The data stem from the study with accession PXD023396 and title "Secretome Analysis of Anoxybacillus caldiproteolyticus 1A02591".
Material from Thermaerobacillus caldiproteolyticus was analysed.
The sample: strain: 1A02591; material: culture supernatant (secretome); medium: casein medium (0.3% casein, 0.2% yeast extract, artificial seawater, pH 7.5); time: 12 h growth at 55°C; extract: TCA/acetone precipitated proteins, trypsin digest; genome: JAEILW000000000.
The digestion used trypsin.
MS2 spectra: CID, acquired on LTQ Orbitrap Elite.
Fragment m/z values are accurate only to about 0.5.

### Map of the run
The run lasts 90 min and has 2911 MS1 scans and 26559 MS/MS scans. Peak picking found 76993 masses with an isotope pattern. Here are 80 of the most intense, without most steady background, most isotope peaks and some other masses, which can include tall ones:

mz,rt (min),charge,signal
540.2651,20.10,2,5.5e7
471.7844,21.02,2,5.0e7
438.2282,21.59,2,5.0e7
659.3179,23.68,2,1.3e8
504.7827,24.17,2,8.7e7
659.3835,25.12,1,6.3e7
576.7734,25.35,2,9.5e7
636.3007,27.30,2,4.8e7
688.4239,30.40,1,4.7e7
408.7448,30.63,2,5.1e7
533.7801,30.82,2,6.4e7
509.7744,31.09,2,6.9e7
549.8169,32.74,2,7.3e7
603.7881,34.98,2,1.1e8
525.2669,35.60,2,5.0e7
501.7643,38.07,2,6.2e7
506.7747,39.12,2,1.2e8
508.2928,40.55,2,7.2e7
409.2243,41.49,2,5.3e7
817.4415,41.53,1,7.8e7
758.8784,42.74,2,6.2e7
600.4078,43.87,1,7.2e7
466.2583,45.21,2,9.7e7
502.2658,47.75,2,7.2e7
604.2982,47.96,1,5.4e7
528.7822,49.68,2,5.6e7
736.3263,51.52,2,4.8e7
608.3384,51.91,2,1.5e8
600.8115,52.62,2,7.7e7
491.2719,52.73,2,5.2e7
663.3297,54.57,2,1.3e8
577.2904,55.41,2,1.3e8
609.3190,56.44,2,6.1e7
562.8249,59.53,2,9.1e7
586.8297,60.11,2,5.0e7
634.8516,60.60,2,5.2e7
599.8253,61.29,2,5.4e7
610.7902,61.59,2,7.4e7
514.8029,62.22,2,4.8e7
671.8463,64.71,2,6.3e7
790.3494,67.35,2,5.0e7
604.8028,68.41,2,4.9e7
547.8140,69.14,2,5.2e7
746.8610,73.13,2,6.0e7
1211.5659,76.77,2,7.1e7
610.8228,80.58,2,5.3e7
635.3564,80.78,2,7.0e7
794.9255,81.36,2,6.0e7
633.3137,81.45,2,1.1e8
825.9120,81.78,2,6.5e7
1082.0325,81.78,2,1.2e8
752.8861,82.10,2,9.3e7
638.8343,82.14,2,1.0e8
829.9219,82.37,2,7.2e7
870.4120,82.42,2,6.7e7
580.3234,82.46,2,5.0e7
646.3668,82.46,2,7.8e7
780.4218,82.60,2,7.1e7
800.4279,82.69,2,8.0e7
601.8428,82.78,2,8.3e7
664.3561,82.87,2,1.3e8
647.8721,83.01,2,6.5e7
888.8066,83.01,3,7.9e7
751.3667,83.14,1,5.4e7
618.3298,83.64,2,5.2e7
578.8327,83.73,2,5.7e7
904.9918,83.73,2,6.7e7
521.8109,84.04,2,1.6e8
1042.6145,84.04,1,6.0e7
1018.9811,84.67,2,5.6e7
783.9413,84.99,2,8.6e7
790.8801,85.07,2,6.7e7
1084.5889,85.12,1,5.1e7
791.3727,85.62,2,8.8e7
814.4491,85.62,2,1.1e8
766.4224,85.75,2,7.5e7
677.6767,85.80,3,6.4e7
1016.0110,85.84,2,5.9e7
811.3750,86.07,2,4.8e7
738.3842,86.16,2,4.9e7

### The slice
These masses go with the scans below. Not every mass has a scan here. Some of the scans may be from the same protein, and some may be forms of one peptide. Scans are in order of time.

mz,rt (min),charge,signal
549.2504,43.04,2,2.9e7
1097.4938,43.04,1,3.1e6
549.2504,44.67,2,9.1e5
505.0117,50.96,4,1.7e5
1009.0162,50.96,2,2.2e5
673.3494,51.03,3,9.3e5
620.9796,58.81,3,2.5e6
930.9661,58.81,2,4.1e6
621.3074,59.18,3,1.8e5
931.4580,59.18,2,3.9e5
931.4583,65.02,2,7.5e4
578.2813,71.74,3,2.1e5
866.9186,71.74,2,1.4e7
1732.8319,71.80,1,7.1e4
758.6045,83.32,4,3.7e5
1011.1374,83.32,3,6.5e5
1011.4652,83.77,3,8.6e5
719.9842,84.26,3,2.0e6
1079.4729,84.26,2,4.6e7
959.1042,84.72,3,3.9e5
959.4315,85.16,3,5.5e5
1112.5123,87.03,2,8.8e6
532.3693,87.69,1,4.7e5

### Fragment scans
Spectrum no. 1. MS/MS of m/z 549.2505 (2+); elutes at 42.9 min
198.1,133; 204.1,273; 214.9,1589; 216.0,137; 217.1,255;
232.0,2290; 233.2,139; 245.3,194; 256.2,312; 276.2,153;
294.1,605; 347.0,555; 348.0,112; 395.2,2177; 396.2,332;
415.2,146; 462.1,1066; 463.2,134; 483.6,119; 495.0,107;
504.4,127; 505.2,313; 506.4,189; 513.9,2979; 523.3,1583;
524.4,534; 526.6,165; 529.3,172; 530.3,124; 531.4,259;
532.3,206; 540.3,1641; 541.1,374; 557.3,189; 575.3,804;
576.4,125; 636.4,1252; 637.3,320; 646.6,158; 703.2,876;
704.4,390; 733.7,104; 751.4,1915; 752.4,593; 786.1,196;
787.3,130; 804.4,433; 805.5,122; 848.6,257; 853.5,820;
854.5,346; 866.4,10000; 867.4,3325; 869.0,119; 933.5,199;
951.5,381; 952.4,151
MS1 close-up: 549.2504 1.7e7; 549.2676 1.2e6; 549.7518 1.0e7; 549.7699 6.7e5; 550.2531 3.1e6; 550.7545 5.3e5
Possible peptides:
#1 AC(+57.02)DDIQTFK, probability 99%
From: Glutamine synthetase (HNR31_003263, A0A7W0C079, Thermaerobacillus caldiproteolyticus)
Matched peaks:
- 204.1: a2
- 232.0: b2
- 294.1: y2
- 347.0: b3
- 395.2: y3
- 396.2: y3 isotope
- 462.1: b4
- 463.2: b4 isotope
- 505.2: y4-H2O
- 513.9: y8++
- 523.3: y4
- 524.4: y4 isotope
- 540.3: parent-H2O++
- 575.3: b5
- 576.4: b5 isotope
- 636.4: y5
- 637.3: y5 isotope
- 703.2: b6
- 704.4: b6 isotope
- 751.4: y6
- 752.4: y6 isotope
- 804.4: b7
- 805.5: b7 isotope
- 866.4: y7
- 867.4: y7 isotope
- 951.5: b8
- 952.4: b8 isotope

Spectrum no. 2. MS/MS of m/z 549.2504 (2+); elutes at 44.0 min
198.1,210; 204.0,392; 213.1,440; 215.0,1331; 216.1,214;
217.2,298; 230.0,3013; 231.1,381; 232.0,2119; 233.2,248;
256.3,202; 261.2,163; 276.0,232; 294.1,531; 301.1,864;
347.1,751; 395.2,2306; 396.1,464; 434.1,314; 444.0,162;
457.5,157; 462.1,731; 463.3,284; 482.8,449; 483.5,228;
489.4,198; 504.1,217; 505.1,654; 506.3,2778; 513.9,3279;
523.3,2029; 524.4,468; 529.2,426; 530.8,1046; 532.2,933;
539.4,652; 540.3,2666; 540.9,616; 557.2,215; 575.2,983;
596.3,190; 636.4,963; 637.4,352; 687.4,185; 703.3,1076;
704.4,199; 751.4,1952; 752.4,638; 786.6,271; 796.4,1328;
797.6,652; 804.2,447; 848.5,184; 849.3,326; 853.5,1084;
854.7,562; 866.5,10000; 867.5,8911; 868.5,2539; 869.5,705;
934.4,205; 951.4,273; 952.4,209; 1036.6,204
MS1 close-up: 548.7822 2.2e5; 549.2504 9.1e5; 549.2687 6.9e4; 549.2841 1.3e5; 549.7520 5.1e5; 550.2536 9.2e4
Same precursor as scan 1. Recurring here: scan 1's b8, y2, y3, y4, y5, y6, y7 and y8++.
Possible peptides:
#1 AC(+57.02)DDIQTFK, probability 99%
From: Glutamine synthetase (HNR31_003263, A0A7W0C079, Thermaerobacillus caldiproteolyticus)
Matched peaks:
- 204.0: a2
- 232.0: b2
- 294.1: y2
- 347.1: b3
- 395.2: y3
- 396.1: y3 isotope
- 462.1: b4
- 463.3: b4 isotope
- 506.3: y4-NH3
- 513.9: y8++
- 523.3: y4
- 524.4: y4 isotope
- 540.3: parent-H2O++
- 557.2: b5-H2O
- 575.2: b5
- 636.4: y5
- 637.4: y5 isotope
- 703.3: b6
- 704.4: b6 isotope
- 751.4: y6
- 752.4: y6 isotope
- 804.2: b7
- 848.5: y7-H2O
- 849.3: y7-NH3
- 866.5: y7
- 934.4: b8-NH3
- 951.4: b8
- 952.4: b8 isotope

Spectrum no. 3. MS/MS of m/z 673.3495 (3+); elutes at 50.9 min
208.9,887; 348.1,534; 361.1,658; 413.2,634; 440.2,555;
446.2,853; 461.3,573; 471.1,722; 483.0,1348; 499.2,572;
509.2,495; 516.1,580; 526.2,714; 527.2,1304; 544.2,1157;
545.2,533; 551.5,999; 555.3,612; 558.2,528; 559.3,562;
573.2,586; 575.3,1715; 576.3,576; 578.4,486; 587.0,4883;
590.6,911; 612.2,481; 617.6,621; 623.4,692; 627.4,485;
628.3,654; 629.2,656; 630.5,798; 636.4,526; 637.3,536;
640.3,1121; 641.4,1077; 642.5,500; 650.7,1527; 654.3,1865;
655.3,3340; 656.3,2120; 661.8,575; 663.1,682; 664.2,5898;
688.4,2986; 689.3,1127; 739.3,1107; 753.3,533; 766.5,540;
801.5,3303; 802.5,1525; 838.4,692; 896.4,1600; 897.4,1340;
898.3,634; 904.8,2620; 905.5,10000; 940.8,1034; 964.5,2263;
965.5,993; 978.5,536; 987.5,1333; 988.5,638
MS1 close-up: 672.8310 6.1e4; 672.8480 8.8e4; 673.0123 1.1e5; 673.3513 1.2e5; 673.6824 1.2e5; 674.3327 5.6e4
Possible peptides:
#1 HAPNFTAVTNPTVNSYKR with an M+1 precursor, probability 40%
From: Glutamine synthetase (HNR31_003263, A0A7W0C079, Thermaerobacillus caldiproteolyticus), if the peptide is right
Matched peaks:
- 208.9: b2
- 483.0: y8++
- 527.2: b10++
- 590.6: y10++
- 640.3: y11++ or a6
- 739.3: b7
- 766.5: y6
- 838.4: b8
- 905.5: y16++
- 940.8: y17++
- 964.5: y8
- 965.5: y8 isotope

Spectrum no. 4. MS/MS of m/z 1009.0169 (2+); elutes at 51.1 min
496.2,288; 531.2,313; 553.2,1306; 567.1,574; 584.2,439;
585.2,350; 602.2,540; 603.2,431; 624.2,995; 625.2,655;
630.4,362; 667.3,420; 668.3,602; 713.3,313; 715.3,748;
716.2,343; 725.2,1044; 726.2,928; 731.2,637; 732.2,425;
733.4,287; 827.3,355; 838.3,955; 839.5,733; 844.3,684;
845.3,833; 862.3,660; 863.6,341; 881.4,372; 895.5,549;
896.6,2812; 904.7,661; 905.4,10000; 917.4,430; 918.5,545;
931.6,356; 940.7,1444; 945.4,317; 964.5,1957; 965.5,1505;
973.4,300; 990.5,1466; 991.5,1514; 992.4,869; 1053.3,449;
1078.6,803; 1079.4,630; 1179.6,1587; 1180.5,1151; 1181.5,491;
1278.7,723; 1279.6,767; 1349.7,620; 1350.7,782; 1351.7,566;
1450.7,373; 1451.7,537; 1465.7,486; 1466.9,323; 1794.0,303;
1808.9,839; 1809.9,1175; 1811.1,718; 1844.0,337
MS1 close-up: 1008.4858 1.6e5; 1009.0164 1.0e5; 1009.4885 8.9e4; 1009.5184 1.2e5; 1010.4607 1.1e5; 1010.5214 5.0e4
Possible peptides:
#1 HAPNFTAVTNPTVNSYKR, probability 99%
From: Glutamine synthetase (HNR31_003263, A0A7W0C079, Thermaerobacillus caldiproteolyticus)
Matched peaks:
- 553.2: y4
- 567.1: b5
- 667.3: y5
- 668.3: b6
- 838.3: b8
- 905.4: y16++
- 940.7: y17++
- 964.5: y8
- 965.5: y8 isotope
- 1053.3: b10
- 1078.6: y9
- 1079.4: y9 isotope
- 1179.6: y10
- 1180.5: y10 isotope
- 1278.7: y11
- 1349.7: y12
- 1350.7: b13
- 1351.7: b13 isotope
- 1450.7: y13
- 1808.9: y16

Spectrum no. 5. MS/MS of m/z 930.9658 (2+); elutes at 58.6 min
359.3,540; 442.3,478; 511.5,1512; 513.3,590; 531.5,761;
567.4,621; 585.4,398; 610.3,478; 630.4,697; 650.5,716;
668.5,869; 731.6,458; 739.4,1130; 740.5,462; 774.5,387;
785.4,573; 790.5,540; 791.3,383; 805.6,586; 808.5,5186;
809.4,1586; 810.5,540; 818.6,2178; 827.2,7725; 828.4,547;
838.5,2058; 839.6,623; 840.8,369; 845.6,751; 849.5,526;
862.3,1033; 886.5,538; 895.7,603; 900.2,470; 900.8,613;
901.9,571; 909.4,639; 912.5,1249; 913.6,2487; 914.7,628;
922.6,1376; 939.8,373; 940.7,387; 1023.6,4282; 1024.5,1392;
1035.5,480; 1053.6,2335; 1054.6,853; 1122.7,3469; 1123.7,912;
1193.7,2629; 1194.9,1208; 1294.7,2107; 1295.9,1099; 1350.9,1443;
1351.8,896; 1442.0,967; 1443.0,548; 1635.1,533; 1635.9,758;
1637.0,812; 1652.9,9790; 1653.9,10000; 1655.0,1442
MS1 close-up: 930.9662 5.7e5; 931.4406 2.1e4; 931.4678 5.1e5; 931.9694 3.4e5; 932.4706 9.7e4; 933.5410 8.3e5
Compared with scan 4, this peptide measures about 156.10 Da lighter. Shared peaks include scan 4's b5, b6, b8, b10 and b13. Shifted by that mass: that scan's y5 to 511.5 (y4 here), y8 to 808.5 (y7 here), y10 to 1023.6 (y9 here), y11 to 1122.7 (y10 here), y12 to 1193.7 (y11 here).
Possible peptides:
#1 HAPNFTAVTNPTVNSYK, probability 99%
From: Glutamine synthetase (HNR31_003263, A0A7W0C079, Thermaerobacillus caldiproteolyticus)
Matched peaks:
- 511.5: y4
- 567.4: b5
- 610.3: y5
- 650.5: b6-H2O
- 668.5: b6
- 739.4: b7
- 740.5: b7 isotope
- 790.5: y7-H2O
- 808.5: y7
- 809.4: y7 isotope
- 827.2: y15++
- 838.5: b8
- 839.6: b8 isotope
- 1023.6: y9
- 1024.5: y9 isotope
- 1035.5: b10-H2O
- 1053.6: b10
- 1054.6: b10 isotope
- 1122.7: y10
- 1123.7: y10 isotope
- 1193.7: y11
- 1194.9: y11 isotope
- 1294.7: y12
- 1350.9: b13
- 1351.8: b13 isotope
- 1442.0: y13
- 1443.0: y13 isotope
- 1635.9: y15-NH3
- 1637.0: y15-NH3 isotope
- 1652.9: y15
- 1653.9: y15 isotope

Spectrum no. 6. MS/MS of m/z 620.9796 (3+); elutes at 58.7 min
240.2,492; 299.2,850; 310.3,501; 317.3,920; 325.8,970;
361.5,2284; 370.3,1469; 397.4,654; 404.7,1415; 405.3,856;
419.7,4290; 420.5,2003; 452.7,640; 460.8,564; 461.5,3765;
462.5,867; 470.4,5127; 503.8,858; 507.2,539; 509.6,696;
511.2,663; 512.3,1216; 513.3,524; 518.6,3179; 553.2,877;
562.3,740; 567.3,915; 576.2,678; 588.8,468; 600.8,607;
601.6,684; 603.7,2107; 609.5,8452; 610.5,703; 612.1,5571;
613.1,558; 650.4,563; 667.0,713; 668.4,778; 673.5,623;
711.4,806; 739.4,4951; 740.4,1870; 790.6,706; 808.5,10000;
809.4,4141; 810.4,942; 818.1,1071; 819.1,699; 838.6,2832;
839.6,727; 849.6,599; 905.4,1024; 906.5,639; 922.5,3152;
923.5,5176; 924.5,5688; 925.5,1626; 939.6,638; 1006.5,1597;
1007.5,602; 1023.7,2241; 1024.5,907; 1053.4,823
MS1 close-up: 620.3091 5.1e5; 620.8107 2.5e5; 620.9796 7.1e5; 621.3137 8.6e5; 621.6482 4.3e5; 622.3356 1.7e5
Same neutral mass as scan 5, at another charge and at about the same time. The peaks in common include that scan's b5, b6, b7, b8, b10, y4, y7 and y9.
Possible peptides:
#1 HAPNFTAVTNPTVNSYK, probability 99%
From: Glutamine synthetase (HNR31_003263, A0A7W0C079, Thermaerobacillus caldiproteolyticus)
Matched peaks:
- 310.3: y2
- 370.3: b7++
- 397.4: y3
- 404.7: y7++
- 419.7: b8++
- 461.5: b9-H2O++ or y8++
- 470.4: b9++
- 511.2: y4
- 512.3: y9++
- 567.3: b5
- 650.4: b6-H2O
- 668.4: b6
- 711.4: y6
- 739.4: b7
- 740.4: b7 isotope
- 790.6: y7-H2O
- 808.5: y7
- 809.4: y7 isotope
- 818.1: y15-H2O++
- 838.6: b8
- 839.6: b8 isotope
- 905.4: y8-NH3
- 906.5: y8-NH3 isotope
- 922.5: y8
- 939.6: b9
- 1006.5: y9-NH3
- 1007.5: y9-NH3 isotope
- 1023.7: y9
- 1024.5: y9 isotope
- 1053.4: b10

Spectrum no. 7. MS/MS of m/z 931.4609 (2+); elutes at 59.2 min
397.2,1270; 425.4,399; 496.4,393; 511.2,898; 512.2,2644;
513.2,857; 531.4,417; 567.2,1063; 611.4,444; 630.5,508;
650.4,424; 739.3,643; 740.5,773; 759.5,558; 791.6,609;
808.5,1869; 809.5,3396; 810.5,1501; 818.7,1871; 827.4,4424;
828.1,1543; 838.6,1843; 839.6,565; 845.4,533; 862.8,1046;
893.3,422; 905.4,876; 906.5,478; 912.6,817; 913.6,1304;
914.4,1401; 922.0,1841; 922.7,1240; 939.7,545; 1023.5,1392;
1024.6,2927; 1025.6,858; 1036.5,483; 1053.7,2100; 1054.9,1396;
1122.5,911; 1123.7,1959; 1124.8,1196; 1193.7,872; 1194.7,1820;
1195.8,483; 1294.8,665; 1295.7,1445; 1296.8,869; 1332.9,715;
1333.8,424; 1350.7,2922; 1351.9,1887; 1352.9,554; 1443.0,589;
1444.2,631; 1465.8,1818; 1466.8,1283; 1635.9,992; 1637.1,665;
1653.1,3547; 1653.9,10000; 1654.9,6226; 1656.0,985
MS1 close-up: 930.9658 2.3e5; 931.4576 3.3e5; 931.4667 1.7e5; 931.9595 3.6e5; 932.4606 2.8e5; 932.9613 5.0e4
Compared with scan 5, this peptide measures about 0.99 Da heavier. Shared peaks include that scan's b5, b7, b8, b10, b13 and y15++.
Possible peptides:
#1 HAPNFTAVTNPTVN(+0.98)SYK, probability 98%
From: Glutamine synthetase (HNR31_003263, A0A7W0C079, Thermaerobacillus caldiproteolyticus)
Matched peaks:
- 397.2: y3
- 512.2: y4
- 513.2: y4 isotope
- 567.2: b5
- 611.4: y5
- 650.4: b6-H2O
- 739.3: b7
- 809.5: y7
- 810.5: y7 isotope
- 818.7: y15-H2O++
- 827.4: y15++
- 838.6: b8
- 839.6: b8 isotope
- 905.4: y8-H2O
- 922.7: parent-H2O++
- 939.7: b9
- 1024.6: y9
- 1025.6: y9 isotope
- 1036.5: b10-NH3
- 1053.7: b10
- 1054.9: b10 isotope
- 1123.7: y10
- 1124.8: y10 isotope
- 1194.7: y11
- 1195.8: y11 isotope
- 1295.7: y12
- 1296.8: y12 isotope
- 1332.9: b13-H2O
- 1350.7: b13
- 1351.9: b13 isotope
- 1465.8: b14
- 1466.8: b14 isotope
- 1635.9: y15-H2O
- 1637.1: y15-H2O isotope
- 1653.9: y15
- 1654.9: y15 isotope

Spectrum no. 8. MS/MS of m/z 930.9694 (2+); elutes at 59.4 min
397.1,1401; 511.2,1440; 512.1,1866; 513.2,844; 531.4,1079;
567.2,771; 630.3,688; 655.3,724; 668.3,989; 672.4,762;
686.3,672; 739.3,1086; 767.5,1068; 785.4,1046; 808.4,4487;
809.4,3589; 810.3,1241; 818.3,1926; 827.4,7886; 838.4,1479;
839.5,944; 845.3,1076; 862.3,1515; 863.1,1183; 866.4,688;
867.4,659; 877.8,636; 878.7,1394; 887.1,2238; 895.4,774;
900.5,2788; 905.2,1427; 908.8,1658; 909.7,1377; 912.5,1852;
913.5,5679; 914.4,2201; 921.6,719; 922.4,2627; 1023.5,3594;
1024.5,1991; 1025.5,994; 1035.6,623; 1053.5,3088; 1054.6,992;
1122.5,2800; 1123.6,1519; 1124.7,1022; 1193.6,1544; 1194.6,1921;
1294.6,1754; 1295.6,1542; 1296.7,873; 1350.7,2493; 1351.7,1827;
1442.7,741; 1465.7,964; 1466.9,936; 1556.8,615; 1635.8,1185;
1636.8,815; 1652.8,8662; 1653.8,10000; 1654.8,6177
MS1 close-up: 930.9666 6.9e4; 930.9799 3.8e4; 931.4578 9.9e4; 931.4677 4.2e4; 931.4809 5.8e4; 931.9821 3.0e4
Same precursor as scan 5. Shared peaks include scan 5's y4, y7, y9, y10, y11, y12, y15 and y15++.
Possible peptides:
#1 HAPNFTAVTNPTVNSYK, probability 99%
From: Glutamine synthetase (HNR31_003263, A0A7W0C079, Thermaerobacillus caldiproteolyticus)
Matched peaks:
- 397.1: y3
- 511.2: y4
- 512.1: y9++
- 567.2: b5
- 668.3: b6
- 739.3: b7
- 808.4: y7
- 827.4: y15++
- 838.4: b8
- 839.5: b8 isotope
- 862.3: y16++
- 1023.5: y9
- 1024.5: y9 isotope
- 1035.6: b10-H2O
- 1053.5: b10
- 1054.6: b10 isotope
- 1122.5: y10
- 1123.6: y10 isotope
- 1193.6: y11
- 1294.6: y12
- 1295.6: y12 isotope
- 1350.7: b13
- 1351.7: b13 isotope
- 1635.8: y15-NH3
- 1636.8: y15-NH3 isotope
- 1652.8: y15
- 1653.8: y15 isotope

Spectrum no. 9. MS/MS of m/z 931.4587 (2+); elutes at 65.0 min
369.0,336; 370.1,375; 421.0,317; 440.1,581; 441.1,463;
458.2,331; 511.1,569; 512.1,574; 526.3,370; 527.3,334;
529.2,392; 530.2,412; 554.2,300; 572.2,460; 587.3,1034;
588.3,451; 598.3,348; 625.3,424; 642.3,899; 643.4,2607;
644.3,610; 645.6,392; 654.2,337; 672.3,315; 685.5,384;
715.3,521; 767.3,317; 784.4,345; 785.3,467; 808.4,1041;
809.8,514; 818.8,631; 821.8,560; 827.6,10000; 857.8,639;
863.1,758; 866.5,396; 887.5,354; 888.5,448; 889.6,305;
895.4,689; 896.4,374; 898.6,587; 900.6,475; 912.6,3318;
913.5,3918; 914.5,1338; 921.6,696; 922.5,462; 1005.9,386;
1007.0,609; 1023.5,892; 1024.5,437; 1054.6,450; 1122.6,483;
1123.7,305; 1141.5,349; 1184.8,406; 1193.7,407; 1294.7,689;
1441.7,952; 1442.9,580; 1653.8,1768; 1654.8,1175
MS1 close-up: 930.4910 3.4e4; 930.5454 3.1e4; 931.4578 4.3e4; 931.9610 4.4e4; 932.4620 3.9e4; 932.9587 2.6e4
Compared with scan 8, the neutral mass is about 0.98 Da heavier. Shared peaks include that scan's y4, y7, y9, y10, y11, y12 and y15++.
Possible peptides:
#1 HAPN(+0.98)FTAVTNPTVNSYK, probability 98%
From: Glutamine synthetase (HNR31_003263, A0A7W0C079, Thermaerobacillus caldiproteolyticus)
Matched peaks:
- 421.0: b4
- 511.1: y4
- 808.4: y7
- 827.6: y15++
- 863.1: y16++
- 1023.5: y9
- 1024.5: y9 isotope
- 1054.6: b10
- 1122.6: y10
- 1123.7: y10 isotope
- 1193.7: y11
- 1294.7: y12
- 1441.7: y13
- 1442.9: y13 isotope
- 1653.8: y15
- 1654.8: y15 isotope

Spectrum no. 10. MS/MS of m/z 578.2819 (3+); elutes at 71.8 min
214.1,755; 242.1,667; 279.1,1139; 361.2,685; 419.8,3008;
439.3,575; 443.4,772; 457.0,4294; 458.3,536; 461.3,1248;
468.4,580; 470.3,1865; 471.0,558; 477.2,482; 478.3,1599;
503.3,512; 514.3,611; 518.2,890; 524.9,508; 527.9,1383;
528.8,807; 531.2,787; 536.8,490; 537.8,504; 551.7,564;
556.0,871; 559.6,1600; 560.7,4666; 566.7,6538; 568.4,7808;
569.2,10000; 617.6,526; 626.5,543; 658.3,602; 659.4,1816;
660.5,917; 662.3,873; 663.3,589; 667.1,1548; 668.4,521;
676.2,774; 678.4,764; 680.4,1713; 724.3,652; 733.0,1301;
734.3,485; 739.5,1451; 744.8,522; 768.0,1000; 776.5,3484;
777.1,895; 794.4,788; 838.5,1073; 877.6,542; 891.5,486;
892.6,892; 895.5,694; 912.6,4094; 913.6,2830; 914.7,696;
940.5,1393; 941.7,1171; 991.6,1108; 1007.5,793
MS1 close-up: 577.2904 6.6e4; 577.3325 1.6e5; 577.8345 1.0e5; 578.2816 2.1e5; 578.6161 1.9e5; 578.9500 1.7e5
Compared with scan 6, this peptide measures about 128.09 Da lighter. The peaks in common include that scan's b6, b7, b8, b8++ and b9++. Moved by the same mass: that scan's y7 to 680.4 (y6 here), y8 to 794.4 (y7 here), y9 to 895.5 (y8 here).
Possible peptides:
#1 HAPNFTAVTNPTVNSY, probability 99%
From: Glutamine synthetase (HNR31_003263, A0A7W0C079, Thermaerobacillus caldiproteolyticus)
Matched peaks:
- 419.8: b8++
- 461.3: b9-H2O++
- 470.3: b9++
- 566.7: b11-H2O++
- 626.5: b12++
- 662.3: y6-H2O
- 667.1: b13-H2O++
- 668.4: b6
- 676.2: b13++
- 680.4: y6
- 733.0: b14++
- 739.5: b7
- 776.5: b15++
- 794.4: y7
- 838.5: b8
- 895.5: y8

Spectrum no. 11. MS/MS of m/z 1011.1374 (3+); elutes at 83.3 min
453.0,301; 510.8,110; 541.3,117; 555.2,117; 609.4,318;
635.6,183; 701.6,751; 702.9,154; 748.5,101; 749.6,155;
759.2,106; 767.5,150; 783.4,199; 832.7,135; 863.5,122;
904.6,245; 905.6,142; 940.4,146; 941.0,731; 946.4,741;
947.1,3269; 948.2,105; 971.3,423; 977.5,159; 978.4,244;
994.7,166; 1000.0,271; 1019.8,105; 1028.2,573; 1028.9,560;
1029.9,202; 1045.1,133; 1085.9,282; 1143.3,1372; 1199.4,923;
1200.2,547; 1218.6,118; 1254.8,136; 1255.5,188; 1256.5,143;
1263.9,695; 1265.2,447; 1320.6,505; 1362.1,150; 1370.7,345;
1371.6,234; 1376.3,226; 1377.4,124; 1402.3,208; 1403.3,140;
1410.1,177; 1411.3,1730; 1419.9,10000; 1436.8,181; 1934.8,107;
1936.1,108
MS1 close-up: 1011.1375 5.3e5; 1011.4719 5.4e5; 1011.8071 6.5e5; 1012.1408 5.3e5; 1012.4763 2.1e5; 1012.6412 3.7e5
Possible peptides:
#1 GHPTLELNDNGGYFDLAPTDLGENC(+57.02)RR, probability 99%
From: Glutamine synthetase (HNR31_003263, A0A7W0C079, Thermaerobacillus caldiproteolyticus)
Matched peaks:
- 453.0: y7++
- 609.4: y10++
- 701.6: y12++
- 904.6: y7
- 905.6: y7 isotope
- 971.3: y17++
- 1028.2: y18++
- 1085.9: y19++
- 1199.4: y21++
- 1263.9: y22++
- 1370.7: y24++

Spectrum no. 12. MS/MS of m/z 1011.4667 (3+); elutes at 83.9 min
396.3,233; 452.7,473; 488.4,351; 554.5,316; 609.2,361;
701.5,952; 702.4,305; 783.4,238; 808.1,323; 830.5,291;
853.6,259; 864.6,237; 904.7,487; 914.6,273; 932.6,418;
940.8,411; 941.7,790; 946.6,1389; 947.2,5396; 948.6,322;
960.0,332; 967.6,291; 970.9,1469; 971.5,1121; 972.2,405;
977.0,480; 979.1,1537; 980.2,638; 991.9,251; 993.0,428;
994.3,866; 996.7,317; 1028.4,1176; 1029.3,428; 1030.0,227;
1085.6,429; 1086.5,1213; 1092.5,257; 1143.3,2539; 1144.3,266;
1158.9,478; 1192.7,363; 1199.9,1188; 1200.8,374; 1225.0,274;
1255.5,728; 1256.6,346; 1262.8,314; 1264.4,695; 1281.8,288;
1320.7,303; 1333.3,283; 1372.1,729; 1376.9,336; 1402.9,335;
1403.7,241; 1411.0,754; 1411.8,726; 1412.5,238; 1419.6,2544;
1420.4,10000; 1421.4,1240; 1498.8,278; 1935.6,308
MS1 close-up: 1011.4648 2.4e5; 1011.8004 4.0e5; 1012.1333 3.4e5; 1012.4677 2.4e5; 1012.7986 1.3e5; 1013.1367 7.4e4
Compared with scan 11, this peptide measures about 0.99 Da heavier. Shared peaks include scan 11's y7++, y12++, y17++, y18++, y21++ and y22++.
Possible peptides:
#1 GHPTLELNDN(+0.98)GGYFDLAPTDLGENC(+57.02)RR, probability 80%
From: Glutamine synthetase (HNR31_003263, A0A7W0C079, Thermaerobacillus caldiproteolyticus), if the peptide is right
Matched peaks:
- 396.3: y6++
- 452.7: y7++
- 701.5: y12++
- 947.2: y25+++
- 970.9: y17++
- 1028.4: y18++
- 1086.5: y19++
- 1092.5: b10
- 1143.3: y20++
- 1199.9: y21++
- 1264.4: y22++
- 1320.7: y23++
- 1419.6: y25++

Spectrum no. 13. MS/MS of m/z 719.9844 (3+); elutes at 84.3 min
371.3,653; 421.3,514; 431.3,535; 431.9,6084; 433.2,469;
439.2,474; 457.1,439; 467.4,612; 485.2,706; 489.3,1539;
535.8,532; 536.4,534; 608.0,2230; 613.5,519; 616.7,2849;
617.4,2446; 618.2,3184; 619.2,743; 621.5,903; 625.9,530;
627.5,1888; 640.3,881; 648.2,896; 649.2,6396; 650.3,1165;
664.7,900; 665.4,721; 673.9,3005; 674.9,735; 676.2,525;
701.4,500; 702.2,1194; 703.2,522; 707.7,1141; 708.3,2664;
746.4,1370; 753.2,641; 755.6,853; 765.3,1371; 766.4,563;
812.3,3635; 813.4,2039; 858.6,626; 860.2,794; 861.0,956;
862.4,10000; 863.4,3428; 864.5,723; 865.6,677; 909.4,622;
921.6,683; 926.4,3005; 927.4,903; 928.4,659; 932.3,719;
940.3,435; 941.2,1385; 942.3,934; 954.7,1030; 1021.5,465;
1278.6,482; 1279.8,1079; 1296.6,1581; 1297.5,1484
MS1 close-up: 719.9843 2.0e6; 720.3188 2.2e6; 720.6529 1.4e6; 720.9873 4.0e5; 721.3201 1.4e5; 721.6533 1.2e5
Possible peptides:
#1 FIC(+57.02)DIYNPDGTPFEGC(+57.02)PR, probability 99%
From: Glutamine synthetase (HNR31_003263, A0A7W0C079, Thermaerobacillus caldiproteolyticus)
Matched peaks:
- 421.3: b3
- 489.3: y4
- 616.7: y11++
- 618.2: y5
- 619.2: y5 isotope
- 649.2: b11++ or b5
- 673.9: y12++
- 746.4: y13-H2O++
- 755.6: y13++
- 765.3: y6
- 766.4: y6 isotope
- 812.3: b6
- 813.4: b6 isotope
- 862.4: y7
- 863.4: y7 isotope
- 909.4: b7-NH3
- 926.4: b7
- 927.4: b7 isotope
- 1278.6: b11-H2O
- 1296.6: b11
- 1297.5: b11 isotope

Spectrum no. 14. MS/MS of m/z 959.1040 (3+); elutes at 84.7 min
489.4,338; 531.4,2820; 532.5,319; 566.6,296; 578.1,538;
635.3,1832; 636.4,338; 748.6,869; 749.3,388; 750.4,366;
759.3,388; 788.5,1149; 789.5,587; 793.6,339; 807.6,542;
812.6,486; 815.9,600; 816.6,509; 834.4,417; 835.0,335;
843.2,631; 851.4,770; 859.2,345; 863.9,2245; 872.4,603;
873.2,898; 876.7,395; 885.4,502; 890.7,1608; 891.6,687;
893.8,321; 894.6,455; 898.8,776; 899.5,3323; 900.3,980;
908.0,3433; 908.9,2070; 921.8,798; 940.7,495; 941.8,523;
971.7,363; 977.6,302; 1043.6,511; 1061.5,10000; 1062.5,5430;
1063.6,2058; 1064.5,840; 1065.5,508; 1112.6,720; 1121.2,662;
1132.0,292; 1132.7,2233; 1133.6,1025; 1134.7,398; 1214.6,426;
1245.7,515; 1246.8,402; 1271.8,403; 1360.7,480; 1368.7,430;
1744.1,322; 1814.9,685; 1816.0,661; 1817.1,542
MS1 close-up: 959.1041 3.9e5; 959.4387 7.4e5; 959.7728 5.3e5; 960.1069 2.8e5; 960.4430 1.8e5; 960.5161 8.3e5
Possible peptides:
#1 GHPTLELNDNGGYFDLAPTDLGENC(+57.02)R, probability 90%
From: Glutamine synthetase (HNR31_003263, A0A7W0C079, Thermaerobacillus caldiproteolyticus)
Matched peaks:
- 531.4: y9++
- 635.3: y5 or b6
- 748.6: b7 or y6
- 815.9: b15++
- 872.4: b16++
- 908.0: b17++
- 977.6: b9
- 1043.6: y9-H2O
- 1061.5: y9
- 1062.5: y9 isotope
- 1132.7: y10
- 1133.6: y10 isotope
- 1245.7: y11
- 1246.8: y11 isotope
- 1360.7: y12
- 1368.7: b13
- 1814.9: b17
- 1816.0: b17 isotope

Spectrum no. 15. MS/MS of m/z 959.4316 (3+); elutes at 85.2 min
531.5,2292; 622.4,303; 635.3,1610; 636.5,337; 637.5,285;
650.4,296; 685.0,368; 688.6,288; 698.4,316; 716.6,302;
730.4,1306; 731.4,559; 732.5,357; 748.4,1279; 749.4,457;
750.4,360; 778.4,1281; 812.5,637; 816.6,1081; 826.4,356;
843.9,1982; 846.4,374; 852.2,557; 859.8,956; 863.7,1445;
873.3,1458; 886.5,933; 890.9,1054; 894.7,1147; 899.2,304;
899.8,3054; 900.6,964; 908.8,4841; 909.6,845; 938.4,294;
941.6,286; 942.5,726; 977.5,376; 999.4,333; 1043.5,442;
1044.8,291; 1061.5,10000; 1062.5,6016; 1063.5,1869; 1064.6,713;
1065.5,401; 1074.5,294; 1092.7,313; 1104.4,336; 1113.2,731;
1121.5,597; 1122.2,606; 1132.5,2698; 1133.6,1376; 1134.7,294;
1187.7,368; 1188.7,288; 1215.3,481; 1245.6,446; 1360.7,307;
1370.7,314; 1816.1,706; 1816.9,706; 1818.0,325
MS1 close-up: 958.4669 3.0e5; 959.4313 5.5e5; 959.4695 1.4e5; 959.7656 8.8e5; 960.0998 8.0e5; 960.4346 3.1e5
Relative to scan 14, this peptide measures about 0.98 Da heavier. Shared peaks include scan 14's b9, y9, y9++, y10, y11 and y12.
Possible peptides:
#1 GHPTLELNDN(+0.98)GGYFDLAPTDLGENC(+57.02)R, probability 50%
From: Glutamine synthetase (HNR31_003263, A0A7W0C079, Thermaerobacillus caldiproteolyticus), if the peptide is right
Matched peaks:
- 531.5: y9++
- 635.3: y5 or b6
- 730.4: y6-H2O or b7-H2O
- 748.4: b7 or y6
- 816.6: b15++
- 846.4: y7-NH3
- 873.3: b16++
- 899.8: b17-H2O++ or b17-NH3++
- 908.8: b17++
- 941.6: y17-H2O++
- 977.5: b9
- 1043.5: y9-H2O
- 1061.5: y9
- 1062.5: y9 isotope
- 1074.5: b10-H2O
- 1132.5: y10
- 1133.6: y10 isotope
- 1245.6: y11
- 1360.7: y12

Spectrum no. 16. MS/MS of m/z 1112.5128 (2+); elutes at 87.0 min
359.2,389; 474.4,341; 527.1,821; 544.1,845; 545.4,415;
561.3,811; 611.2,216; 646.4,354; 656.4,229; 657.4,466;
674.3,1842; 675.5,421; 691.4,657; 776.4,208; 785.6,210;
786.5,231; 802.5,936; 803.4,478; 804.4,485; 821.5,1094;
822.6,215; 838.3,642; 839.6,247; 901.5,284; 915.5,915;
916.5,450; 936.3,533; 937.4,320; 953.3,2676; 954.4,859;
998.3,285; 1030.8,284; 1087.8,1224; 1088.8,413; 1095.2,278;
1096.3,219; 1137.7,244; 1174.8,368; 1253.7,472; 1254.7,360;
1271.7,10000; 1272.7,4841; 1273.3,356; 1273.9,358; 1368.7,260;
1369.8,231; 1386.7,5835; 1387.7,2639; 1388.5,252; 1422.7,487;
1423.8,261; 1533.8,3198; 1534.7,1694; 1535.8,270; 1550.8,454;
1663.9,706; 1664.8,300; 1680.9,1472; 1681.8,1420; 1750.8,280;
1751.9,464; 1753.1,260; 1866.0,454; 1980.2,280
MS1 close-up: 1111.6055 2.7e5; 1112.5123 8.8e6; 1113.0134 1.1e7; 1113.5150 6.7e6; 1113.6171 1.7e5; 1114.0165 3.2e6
Possible peptides:
#1 NDENAFFDPSGDLQLSDIAR, probability 99%
From: Glutamine synthetase (HNR31_003263, A0A7W0C079, Thermaerobacillus caldiproteolyticus)
Matched peaks:
- 474.4: y4
- 527.1: b5-NH3
- 544.1: b5
- 561.3: y5
- 656.4: y6-H2O
- 657.4: y6-NH3
- 674.3: y6 or b6-NH3
- 691.4: b6
- 802.5: y7
- 803.4: y7 isotope
- 821.5: b7-NH3
- 822.6: b7-NH3 isotope
- 838.3: b7
- 915.5: y8
- 916.5: y8 isotope
- 936.3: b8-NH3
- 937.4: b8-NH3 isotope
- 953.3: b8
- 954.4: b8 isotope
- 1030.8: y9
- 1087.8: y10
- 1088.8: y10 isotope
- 1137.7: b10
- 1253.7: y12-H2O
- 1271.7: y12
- 1272.7: y12 isotope
- 1368.7: y13-H2O
- 1386.7: y13
- 1387.7: y13 isotope
- 1422.7: b13
- 1423.8: b13 isotope
- 1533.8: y14
- 1534.7: y14 isotope
- 1550.8: b14
- 1680.9: y15
- 1681.8: y15 isotope
- 1750.8: b16
- 1751.9: y16

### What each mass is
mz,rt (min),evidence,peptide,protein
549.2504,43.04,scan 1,AC(+57.02)DDIQTFK,Glutamine synthetase (A0A7W0C079)
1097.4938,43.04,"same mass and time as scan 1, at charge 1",AC(+57.02)DDIQTFK,Glutamine synthetase (A0A7W0C079)
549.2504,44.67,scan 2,AC(+57.02)DDIQTFK,Glutamine synthetase (A0A7W0C079)
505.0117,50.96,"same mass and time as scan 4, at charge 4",HAPNFTAVTNPTVNSYKR,Glutamine synthetase (A0A7W0C079)
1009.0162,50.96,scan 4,HAPNFTAVTNPTVNSYKR,Glutamine synthetase (A0A7W0C079)
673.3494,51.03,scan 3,HAPNFTAVTNPTVNSYKR with an M+1 precursor (only a guess),"Glutamine synthetase (A0A7W0C079), if the peptide is right"
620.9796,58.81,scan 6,HAPNFTAVTNPTVNSYK,Glutamine synthetase (A0A7W0C079)
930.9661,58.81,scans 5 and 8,HAPNFTAVTNPTVNSYK,Glutamine synthetase (A0A7W0C079)
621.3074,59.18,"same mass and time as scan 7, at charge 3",HAPNFTAVTNPTVN(+0.98)SYK,Glutamine synthetase (A0A7W0C079)
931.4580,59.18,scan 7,HAPNFTAVTNPTVN(+0.98)SYK,Glutamine synthetase (A0A7W0C079)
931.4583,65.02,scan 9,HAPN(+0.98)FTAVTNPTVNSYK,Glutamine synthetase (A0A7W0C079)
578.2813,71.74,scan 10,HAPNFTAVTNPTVNSY,Glutamine synthetase (A0A7W0C079)
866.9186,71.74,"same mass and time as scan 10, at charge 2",HAPNFTAVTNPTVNSY,Glutamine synthetase (A0A7W0C079)
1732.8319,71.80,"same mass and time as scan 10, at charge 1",HAPNFTAVTNPTVNSY,Glutamine synthetase (A0A7W0C079)
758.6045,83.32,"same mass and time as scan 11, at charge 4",GHPTLELNDNGGYFDLAPTDLGENC(+57.02)RR,Glutamine synthetase (A0A7W0C079)
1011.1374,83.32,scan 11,GHPTLELNDNGGYFDLAPTDLGENC(+57.02)RR,Glutamine synthetase (A0A7W0C079)
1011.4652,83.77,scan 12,GHPTLELNDN(+0.98)GGYFDLAPTDLGENC(+57.02)RR (uncertain),"Glutamine synthetase (A0A7W0C079), if the peptide is right"
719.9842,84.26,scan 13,FIC(+57.02)DIYNPDGTPFEGC(+57.02)PR,Glutamine synthetase (A0A7W0C079)
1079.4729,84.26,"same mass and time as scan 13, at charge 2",FIC(+57.02)DIYNPDGTPFEGC(+57.02)PR,Glutamine synthetase (A0A7W0C079)
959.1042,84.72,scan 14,GHPTLELNDNGGYFDLAPTDLGENC(+57.02)R,Glutamine synthetase (A0A7W0C079)
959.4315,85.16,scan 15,GHPTLELNDN(+0.98)GGYFDLAPTDLGENC(+57.02)R (uncertain),"Glutamine synthetase (A0A7W0C079), if the peptide is right"
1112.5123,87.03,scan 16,NDENAFFDPSGDLQLSDIAR,Glutamine synthetase (A0A7W0C079)
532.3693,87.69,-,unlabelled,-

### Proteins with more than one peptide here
- Scans 1, 2, 4, 5, 6, 7, 8, 9, 10, 11, 13, 14 and 16: 8 peptides of Glutamine synthetase (HNR31_003263, A0A7W0C079, Thermaerobacillus caldiproteolyticus). These scans cover residues 92-109, 144-170, 207-215, 253-272 and 281-298 of its 444 residues. Scans 3, 12 and 15 may belong here too.